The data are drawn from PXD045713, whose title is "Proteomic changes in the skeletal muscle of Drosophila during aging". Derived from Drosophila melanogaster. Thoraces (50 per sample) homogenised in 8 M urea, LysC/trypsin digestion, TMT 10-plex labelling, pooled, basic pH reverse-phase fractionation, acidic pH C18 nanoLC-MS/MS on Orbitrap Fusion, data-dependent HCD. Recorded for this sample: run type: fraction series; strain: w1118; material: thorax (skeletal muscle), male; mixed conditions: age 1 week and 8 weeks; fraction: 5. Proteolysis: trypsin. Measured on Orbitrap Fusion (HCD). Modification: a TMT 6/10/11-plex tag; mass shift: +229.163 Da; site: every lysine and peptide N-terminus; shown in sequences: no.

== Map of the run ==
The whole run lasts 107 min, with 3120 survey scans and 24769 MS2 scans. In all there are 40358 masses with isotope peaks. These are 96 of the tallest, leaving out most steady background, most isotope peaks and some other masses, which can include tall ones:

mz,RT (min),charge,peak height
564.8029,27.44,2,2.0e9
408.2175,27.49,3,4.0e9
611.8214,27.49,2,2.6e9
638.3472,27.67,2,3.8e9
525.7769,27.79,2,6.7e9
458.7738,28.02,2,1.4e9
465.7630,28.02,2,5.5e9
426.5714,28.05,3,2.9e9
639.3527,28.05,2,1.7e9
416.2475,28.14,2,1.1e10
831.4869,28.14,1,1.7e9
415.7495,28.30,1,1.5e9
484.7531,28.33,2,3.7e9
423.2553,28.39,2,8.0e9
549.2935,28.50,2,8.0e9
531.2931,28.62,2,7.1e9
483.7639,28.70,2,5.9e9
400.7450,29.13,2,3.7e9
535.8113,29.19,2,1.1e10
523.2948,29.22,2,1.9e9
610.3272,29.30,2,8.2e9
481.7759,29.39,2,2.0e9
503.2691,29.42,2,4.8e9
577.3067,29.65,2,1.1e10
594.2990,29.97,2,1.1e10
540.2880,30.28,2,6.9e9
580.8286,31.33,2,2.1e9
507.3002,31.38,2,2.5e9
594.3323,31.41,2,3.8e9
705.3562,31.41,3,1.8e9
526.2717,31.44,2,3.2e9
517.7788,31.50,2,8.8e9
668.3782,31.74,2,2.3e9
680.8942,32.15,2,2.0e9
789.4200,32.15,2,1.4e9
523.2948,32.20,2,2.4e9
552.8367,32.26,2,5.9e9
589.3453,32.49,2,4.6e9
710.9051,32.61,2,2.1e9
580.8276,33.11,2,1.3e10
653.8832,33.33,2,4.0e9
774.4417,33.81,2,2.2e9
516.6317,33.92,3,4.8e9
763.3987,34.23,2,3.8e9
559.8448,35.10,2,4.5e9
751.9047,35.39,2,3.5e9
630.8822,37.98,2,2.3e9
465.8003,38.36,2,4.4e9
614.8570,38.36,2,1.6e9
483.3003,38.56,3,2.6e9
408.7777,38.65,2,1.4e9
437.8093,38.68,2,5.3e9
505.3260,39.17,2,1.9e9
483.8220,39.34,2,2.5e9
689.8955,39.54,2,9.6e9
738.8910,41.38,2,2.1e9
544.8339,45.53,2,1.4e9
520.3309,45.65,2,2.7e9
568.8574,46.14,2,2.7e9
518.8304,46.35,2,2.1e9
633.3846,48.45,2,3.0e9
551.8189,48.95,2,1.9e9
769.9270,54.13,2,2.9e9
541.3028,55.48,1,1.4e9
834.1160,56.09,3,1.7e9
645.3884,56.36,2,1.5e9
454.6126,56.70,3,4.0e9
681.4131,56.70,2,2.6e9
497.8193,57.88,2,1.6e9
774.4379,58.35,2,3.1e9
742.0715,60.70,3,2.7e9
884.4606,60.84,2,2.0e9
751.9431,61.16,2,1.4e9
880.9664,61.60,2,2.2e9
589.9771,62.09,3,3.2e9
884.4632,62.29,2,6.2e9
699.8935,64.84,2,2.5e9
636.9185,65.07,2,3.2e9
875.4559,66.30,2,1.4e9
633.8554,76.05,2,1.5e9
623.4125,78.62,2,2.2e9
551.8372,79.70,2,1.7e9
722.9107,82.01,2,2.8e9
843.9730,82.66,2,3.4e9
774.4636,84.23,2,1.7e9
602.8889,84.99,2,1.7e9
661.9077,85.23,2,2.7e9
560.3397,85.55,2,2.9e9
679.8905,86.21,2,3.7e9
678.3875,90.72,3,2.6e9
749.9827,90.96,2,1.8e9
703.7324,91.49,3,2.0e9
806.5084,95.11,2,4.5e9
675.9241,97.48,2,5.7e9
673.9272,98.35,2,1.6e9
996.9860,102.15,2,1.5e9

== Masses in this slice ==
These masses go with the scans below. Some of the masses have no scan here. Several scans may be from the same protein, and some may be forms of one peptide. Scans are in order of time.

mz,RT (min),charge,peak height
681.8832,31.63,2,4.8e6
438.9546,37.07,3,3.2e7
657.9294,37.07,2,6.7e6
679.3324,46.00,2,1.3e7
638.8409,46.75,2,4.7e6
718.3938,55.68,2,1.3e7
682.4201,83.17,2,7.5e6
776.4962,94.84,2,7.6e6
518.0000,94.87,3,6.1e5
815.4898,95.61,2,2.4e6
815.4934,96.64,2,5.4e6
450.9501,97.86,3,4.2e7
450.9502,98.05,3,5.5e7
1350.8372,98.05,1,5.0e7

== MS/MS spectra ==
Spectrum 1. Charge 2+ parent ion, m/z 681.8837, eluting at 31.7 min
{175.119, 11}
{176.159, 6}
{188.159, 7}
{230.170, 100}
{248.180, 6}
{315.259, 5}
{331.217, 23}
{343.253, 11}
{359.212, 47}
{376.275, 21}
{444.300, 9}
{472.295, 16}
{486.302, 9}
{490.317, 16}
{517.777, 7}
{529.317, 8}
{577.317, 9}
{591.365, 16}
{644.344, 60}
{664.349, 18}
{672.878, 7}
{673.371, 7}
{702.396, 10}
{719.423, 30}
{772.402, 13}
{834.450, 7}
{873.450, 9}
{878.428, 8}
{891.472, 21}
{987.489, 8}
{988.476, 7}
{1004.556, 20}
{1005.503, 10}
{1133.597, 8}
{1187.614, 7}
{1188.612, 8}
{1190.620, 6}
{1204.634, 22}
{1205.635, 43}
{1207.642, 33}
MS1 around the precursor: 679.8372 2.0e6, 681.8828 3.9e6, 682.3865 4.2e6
ID: ELGDQTNK
Reliability: 0.99
From: Myosin heavy chain-like, isoform B (Mhcl, Q8INC3)
Assignments: [(376.275, "y1"), (490.317, "y2"), (591.365, "y3"), (719.423, "y4"), (834.450, "y5"), (891.472, "y6"), (1004.556, "y7"), (359.212, "b1"), (472.295, "b2"), (529.317, "b3"), (644.344, "b4"), (772.402, "b5"), (873.450, "b6"), (987.489, "b7"), (702.396, "y4-NH3"), (331.217, "a1"), (444.300, "a2"), (672.878, "precursor-H2O^2"), (673.371, "precursor-NH3^2"), (230.170, "cleaved tag")]

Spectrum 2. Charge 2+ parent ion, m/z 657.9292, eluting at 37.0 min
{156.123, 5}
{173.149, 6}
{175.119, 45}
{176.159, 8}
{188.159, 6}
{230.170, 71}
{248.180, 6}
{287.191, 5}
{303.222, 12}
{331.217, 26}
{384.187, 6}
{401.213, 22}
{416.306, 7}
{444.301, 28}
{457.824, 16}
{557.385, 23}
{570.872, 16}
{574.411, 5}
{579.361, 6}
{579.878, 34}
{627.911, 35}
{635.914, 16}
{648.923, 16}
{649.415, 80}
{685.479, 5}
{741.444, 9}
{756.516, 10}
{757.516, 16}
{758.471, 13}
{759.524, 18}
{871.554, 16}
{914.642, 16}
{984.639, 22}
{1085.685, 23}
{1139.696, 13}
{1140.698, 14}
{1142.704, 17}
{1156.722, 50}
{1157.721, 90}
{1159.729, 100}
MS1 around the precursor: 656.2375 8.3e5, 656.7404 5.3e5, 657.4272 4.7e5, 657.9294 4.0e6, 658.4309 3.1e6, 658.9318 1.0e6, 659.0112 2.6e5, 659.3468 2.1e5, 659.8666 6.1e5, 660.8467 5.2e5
ID: TLIKPER
Reliability: 0.95
From: DnaJ-like protein 60 (DnaJ-60, P92029)
Assignments: [(175.119, "y1"), (401.213, "y3"), (758.471, "y4"), (871.554, "y5"), (984.639, "y6"), (331.217, "b1"), (444.301, "b2"), (557.385, "b3"), (914.642, "b4"), (457.824, "b4^2"), (570.872, "b6^2"), (384.187, "y3-NH3"), (741.444, "y4-NH3"), (303.222, "a1"), (416.306, "a2"), (648.923, "precursor-H2O^2"), (649.415, "precursor-NH3^2"), (230.170, "cleaved tag")]

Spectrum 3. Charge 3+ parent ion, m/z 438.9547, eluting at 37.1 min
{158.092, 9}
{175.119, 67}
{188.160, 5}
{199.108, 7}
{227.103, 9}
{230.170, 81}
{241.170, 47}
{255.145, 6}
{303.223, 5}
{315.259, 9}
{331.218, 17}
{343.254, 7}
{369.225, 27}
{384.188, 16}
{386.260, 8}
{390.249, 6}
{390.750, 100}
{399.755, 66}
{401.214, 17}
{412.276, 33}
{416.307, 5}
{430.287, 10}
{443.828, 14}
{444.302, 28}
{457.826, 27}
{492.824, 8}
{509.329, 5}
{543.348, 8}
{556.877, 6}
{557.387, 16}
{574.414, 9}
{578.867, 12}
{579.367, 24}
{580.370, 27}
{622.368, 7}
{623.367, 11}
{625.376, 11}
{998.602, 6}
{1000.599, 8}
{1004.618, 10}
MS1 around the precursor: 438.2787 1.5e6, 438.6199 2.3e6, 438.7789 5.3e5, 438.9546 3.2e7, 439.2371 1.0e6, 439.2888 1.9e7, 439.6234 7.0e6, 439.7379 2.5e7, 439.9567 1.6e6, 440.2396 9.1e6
The same neutral mass as scan 2, at another charge and at about the same time. Recurring here: that scan's b1, b2, b3, b4^2, y1 and y3.
ID: TLIKPER
Reliability: 0.99
From: DnaJ-like protein 60 (DnaJ-60, P92029)
Assignments: [(175.119, "y1"), (401.214, "y3"), (492.824, "y6^2"), (331.218, "b1"), (444.302, "b2"), (557.387, "b3"), (457.826, "b4^2"), (158.092, "y1-NH3"), (384.188, "y3-NH3"), (303.223, "a1"), (416.307, "a2"), (230.170, "cleaved tag")]

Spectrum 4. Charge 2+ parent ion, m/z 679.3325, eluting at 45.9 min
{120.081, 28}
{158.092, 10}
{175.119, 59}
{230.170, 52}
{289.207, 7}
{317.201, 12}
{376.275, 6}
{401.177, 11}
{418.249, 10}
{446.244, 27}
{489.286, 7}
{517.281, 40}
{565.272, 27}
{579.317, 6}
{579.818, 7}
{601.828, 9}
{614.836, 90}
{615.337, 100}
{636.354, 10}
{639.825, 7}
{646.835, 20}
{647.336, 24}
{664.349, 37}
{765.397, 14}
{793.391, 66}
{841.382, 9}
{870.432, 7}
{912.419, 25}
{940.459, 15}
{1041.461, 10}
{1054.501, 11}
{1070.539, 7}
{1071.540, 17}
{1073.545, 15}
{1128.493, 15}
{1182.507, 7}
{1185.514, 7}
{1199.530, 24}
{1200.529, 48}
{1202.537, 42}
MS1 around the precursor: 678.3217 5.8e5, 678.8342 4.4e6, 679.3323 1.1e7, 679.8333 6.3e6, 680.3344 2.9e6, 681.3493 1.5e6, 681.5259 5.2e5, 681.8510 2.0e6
ID: SEAFEFNER
Reliability: 0.99
From: phosphatidylinositol-3,5-bisphosphate 3-phosphatase (Mtmr6, Q8MLR7)
Assignments: [(175.119, "y1"), (565.272, "y4"), (841.382, "y6"), (912.419, "y7"), (1041.461, "y8"), (317.201, "b1"), (446.244, "b2"), (517.281, "b3"), (664.349, "b4"), (793.391, "b5"), (940.459, "b6"), (1054.501, "b7"), (158.092, "y1-NH3"), (401.177, "y3-NH3"), (289.207, "a1"), (418.249, "a2"), (489.286, "a3"), (636.354, "a4"), (765.397, "a5"), (120.081, "imm(F)"), (230.170, "cleaved tag")]

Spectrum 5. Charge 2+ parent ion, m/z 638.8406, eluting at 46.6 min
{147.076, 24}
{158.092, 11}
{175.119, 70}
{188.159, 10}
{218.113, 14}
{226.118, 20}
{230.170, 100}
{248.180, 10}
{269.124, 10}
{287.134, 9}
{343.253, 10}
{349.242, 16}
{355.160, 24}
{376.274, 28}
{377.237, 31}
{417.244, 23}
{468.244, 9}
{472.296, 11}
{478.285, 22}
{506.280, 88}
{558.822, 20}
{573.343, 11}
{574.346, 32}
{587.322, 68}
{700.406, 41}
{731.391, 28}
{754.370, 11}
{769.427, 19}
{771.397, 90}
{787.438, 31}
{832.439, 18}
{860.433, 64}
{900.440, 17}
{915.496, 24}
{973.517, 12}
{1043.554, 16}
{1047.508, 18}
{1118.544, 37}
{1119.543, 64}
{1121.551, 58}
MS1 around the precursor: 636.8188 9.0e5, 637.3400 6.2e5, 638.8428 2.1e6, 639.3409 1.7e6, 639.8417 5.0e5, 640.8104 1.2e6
ID: FEPQEIER
Reliability: 0.99
From: Structural maintenance of chromosomes protein (SMC1, Q9VCD8)
Assignments: [(175.119, "y1"), (417.244, "y3"), (771.397, "y6"), (900.440, "y7"), (377.237, "b1"), (506.280, "b2"), (731.391, "b4"), (860.433, "b5"), (973.517, "b6"), (158.092, "y1-NH3"), (287.134, "y2-NH3"), (754.370, "y6-NH3"), (349.242, "a1"), (478.285, "a2"), (832.439, "a5"), (226.118, "internal PQ"), (355.160, "internal EPQ"), (468.244, "internal PQEI"), (230.170, "cleaved tag")]

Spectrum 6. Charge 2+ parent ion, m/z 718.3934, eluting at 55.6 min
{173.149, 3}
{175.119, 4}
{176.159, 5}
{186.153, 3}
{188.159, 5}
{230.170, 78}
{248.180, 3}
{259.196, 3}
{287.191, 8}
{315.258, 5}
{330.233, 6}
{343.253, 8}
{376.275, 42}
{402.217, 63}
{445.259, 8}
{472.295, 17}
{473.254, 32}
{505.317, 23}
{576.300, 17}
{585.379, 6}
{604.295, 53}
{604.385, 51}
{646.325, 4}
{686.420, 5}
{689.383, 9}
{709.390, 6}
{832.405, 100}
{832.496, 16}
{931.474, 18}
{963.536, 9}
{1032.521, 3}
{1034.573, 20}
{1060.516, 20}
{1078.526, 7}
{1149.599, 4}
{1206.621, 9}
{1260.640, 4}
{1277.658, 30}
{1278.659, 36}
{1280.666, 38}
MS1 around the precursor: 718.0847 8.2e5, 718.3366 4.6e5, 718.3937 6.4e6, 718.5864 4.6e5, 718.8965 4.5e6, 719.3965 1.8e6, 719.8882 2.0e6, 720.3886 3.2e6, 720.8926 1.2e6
ID: GDAMIDVEK
Reliability: 0.99
From: Uncharacterized protein, isoform A (Dmel\CG3164, Q8IPV3)
Assignments: [(376.275, "y1"), (505.317, "y2"), (604.385, "y3"), (832.496, "y5"), (963.536, "y6"), (1034.573, "y7"), (1149.599, "y8"), (287.191, "b1"), (402.217, "b2"), (473.254, "b3"), (604.295, "b4"), (832.405, "b6"), (931.474, "b7"), (1060.516, "b8"), (259.196, "a1"), (445.259, "a3"), (576.300, "a4"), (1032.521, "a8"), (709.390, "precursor-H2O^2"), (230.170, "cleaved tag")]

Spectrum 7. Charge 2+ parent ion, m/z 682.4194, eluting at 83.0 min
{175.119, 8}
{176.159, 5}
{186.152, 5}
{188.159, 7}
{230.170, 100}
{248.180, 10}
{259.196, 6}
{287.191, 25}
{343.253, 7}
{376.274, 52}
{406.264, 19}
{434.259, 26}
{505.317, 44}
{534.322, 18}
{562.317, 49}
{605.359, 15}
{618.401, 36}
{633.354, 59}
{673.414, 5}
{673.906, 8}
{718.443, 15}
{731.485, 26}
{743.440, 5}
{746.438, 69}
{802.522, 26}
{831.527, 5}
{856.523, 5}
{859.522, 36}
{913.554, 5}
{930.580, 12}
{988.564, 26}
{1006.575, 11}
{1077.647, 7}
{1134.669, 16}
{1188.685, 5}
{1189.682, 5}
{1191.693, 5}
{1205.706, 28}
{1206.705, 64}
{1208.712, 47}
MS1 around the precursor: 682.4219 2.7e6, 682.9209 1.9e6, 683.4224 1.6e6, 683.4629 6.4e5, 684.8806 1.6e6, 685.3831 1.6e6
ID: GFQALIEK
Reliability: 0.99
From: phosphatidylinositol-3,5-bisphosphate 3-phosphatase (Mtmr6, Q8MLR7)
Assignments: [(376.274, "y1"), (505.317, "y2"), (618.401, "y3"), (731.485, "y4"), (802.522, "y5"), (930.580, "y6"), (1077.647, "y7"), (287.191, "b1"), (434.259, "b2"), (562.317, "b3"), (633.354, "b4"), (746.438, "b5"), (859.522, "b6"), (988.564, "b7"), (913.554, "y6-NH3"), (259.196, "a1"), (406.264, "a2"), (534.322, "a3"), (605.359, "a4"), (718.443, "a5"), (831.527, "a6"), (673.414, "precursor-H2O^2"), (673.906, "precursor-NH3^2"), (230.170, "cleaved tag")]

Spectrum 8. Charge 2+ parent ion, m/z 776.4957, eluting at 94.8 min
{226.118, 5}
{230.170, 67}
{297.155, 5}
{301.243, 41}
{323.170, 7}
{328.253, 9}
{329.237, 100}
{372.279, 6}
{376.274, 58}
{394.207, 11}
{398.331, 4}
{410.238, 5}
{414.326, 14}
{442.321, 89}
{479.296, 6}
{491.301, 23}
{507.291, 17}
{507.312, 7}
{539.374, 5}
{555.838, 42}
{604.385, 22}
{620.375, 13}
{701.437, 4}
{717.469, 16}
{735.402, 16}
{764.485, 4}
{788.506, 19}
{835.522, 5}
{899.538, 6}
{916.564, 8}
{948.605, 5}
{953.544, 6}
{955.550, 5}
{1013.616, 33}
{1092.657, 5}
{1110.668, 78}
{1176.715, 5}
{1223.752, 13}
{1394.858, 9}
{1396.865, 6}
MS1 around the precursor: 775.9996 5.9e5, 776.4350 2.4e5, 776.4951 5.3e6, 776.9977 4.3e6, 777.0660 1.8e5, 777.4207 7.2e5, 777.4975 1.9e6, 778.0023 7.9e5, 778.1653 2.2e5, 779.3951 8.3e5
ID: VLPPQALIDK
Reliability: 0.99
From: CLIP-associating protein (chb, Q9NBD7)
Assignments: [(376.274, "y1"), (491.301, "y2"), (604.385, "y3"), (717.469, "y4"), (788.506, "y5"), (916.564, "y6"), (1013.616, "y7"), (507.312, "y7^2"), (1110.668, "y8"), (555.838, "y8^2"), (1223.752, "y9"), (329.237, "b1"), (442.321, "b2"), (539.374, "b3"), (764.485, "b5"), (835.522, "b6"), (948.605, "b7"), (1176.715, "b9"), (899.538, "y6-NH3"), (1092.657, "y8-H2O"), (301.243, "a1"), (414.326, "a2"), (226.118, "internal PQ"), (297.155, "internal PQA"), (323.170, "internal PPQ"), (394.207, "internal PPQA"), (410.238, "internal PQAL"), (507.291, "internal PPQAL"), (620.375, "internal PPQALI"), (230.170, "cleaved tag")]

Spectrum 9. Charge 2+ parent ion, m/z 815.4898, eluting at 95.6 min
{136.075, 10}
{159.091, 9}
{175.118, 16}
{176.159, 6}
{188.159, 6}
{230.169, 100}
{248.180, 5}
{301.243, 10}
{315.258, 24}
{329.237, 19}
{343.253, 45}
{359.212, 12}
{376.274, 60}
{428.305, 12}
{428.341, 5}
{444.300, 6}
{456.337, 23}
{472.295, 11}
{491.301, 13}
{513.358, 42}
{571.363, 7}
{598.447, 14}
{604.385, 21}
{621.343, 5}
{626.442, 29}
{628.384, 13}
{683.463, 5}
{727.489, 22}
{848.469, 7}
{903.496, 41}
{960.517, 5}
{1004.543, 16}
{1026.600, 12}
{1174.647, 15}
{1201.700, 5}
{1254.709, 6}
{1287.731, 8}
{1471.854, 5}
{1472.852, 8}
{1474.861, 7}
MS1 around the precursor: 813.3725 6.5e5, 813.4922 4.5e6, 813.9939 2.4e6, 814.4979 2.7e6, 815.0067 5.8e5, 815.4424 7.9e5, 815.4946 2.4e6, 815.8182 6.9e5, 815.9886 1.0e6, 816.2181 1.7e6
ID: LLGITPSDIDK
Reliability: 0.99
From: Gamma-aminobutyric acid receptor subunit beta (Rdl, P25123)
Assignments: [(376.274, "y1"), (491.301, "y2"), (604.385, "y3"), (903.496, "y6"), (1004.543, "y7"), (1174.647, "y9"), (1287.731, "y10"), (343.253, "b1"), (456.337, "b2"), (513.358, "b3"), (626.442, "b4"), (727.489, "b5"), (1026.600, "b8"), (1254.709, "b10"), (315.258, "a1"), (428.341, "a2"), (598.447, "a4"), (230.169, "cleaved tag")]

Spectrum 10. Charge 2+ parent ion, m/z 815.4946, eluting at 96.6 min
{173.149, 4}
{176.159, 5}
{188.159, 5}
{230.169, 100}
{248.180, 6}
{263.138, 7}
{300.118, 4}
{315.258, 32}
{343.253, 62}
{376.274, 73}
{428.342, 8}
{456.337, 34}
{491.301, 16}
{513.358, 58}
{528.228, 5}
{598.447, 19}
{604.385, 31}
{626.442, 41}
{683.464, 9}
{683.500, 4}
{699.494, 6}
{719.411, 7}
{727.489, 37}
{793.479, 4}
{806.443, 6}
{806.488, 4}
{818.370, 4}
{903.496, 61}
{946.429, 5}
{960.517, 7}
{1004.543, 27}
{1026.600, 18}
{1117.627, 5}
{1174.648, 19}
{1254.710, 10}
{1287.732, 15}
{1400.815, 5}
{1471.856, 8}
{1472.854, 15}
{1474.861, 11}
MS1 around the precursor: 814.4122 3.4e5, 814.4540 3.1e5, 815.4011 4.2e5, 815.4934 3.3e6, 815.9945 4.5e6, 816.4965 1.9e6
Same precursor as scan 9. Shared peaks include scan 9's b10, y1, y2, y3, y6, y7, y9 and y10.
ID: LLGITPSDIDK
Reliability: 0.99
From: Gamma-aminobutyric acid receptor subunit beta (Rdl, P25123)
Assignments: [(376.274, "y1"), (491.301, "y2"), (604.385, "y3"), (719.411, "y4"), (806.443, "y5"), (903.496, "y6"), (1004.543, "y7"), (1117.627, "y8"), (1174.648, "y9"), (1287.732, "y10"), (343.253, "b1"), (456.337, "b2"), (513.358, "b3"), (626.442, "b4"), (727.489, "b5"), (1026.600, "b8"), (1254.710, "b10"), (315.258, "a1"), (428.342, "a2"), (598.447, "a4"), (699.494, "a5"), (806.488, "precursor-H2O^2"), (300.118, "internal PSD"), (528.228, "internal PSDID"), (230.169, "cleaved tag")]

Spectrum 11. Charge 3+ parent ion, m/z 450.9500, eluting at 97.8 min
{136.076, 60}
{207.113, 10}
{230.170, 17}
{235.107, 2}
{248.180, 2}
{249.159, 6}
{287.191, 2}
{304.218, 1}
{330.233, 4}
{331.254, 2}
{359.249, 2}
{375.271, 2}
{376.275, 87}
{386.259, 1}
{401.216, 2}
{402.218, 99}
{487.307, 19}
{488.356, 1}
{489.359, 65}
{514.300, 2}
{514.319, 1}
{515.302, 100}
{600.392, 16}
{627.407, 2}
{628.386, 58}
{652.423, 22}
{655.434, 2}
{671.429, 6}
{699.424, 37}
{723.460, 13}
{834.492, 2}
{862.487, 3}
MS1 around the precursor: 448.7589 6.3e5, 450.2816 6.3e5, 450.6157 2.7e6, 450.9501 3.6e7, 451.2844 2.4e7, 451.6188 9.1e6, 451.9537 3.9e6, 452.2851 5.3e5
ID: GDLIAYLK
Reliability: 0.99
From: Cytochrome c-2 (Cyt-c-p, P84029)
Assignments: [(376.275, "y1"), (489.359, "y2"), (652.423, "y3"), (723.460, "y4"), (287.191, "b1"), (402.218, "b2"), (515.302, "b3"), (628.386, "b4"), (699.424, "b5"), (862.487, "b6"), (359.249, "y1-NH3"), (487.307, "a3"), (600.392, "a4"), (671.429, "a5"), (834.492, "a6"), (207.113, "internal AY-CO"), (235.107, "internal AY"), (136.076, "imm(Y)"), (230.170, "cleaved tag")]

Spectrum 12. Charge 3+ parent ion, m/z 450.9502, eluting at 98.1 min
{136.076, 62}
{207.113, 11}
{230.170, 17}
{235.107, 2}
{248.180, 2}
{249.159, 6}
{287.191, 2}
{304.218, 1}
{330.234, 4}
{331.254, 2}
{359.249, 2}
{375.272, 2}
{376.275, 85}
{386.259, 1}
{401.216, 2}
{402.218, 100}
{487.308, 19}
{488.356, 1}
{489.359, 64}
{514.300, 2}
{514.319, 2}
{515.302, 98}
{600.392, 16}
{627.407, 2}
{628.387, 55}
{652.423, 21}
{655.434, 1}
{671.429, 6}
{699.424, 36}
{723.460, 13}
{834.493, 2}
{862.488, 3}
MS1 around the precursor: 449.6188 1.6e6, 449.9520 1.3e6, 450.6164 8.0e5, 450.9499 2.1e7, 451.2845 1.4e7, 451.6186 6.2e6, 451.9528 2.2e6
The same precursor as scan 11 and at about the same time. Recurring here: that scan's b3, b4, b5, b6, y1, y2, y3 and y4.
ID: GDLIAYLK
Reliability: 0.99
From: Cytochrome c-2 (Cyt-c-p, P84029)
Assignments: [(376.275, "y1"), (489.359, "y2"), (652.423, "y3"), (723.460, "y4"), (287.191, "b1"), (402.218, "b2"), (515.302, "b3"), (628.387, "b4"), (699.424, "b5"), (862.488, "b6"), (359.249, "y1-NH3"), (487.308, "a3"), (600.392, "a4"), (671.429, "a5"), (834.493, "a6"), (207.113, "internal AY-CO"), (235.107, "internal AY"), (136.076, "imm(Y)"), (230.170, "cleaved tag")]

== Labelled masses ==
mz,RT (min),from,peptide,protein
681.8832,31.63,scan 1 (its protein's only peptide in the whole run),ELGDQTNK,Mhcl (rests on one peptide)
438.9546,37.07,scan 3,TLIKPER,DnaJ-60
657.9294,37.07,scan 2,TLIKPER,DnaJ-60
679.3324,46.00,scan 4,SEAFEFNER,Mtmr6
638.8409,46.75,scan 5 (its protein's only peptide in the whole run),FEPQEIER,SMC1 (rests on one peptide)
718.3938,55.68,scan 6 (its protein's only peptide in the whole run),GDAMIDVEK,"Uncharacterized protein, isoform A (Q8IPV3) (rests on one peptide)"
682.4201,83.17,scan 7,GFQALIEK,Mtmr6
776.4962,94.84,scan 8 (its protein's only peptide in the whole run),VLPPQALIDK,chb (rests on one peptide)
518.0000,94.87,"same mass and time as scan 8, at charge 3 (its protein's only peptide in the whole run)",VLPPQALIDK,chb (rests on one peptide)
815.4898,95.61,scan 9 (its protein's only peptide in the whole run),LLGITPSDIDK,Rdl (rests on one peptide)
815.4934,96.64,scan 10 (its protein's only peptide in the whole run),LLGITPSDIDK,Rdl (rests on one peptide)
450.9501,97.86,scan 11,GDLIAYLK,Cyt-c-p
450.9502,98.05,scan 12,GDLIAYLK,Cyt-c-p
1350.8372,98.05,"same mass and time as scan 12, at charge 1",GDLIAYLK,Cyt-c-p

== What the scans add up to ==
- Scans 4 and 7: 2 peptides of phosphatidylinositol-3,5-bisphosphate 3-phosphatase (Mtmr6, Q8MLR7). These scans cover residues 433-440 and 482-490 of its 761 residues.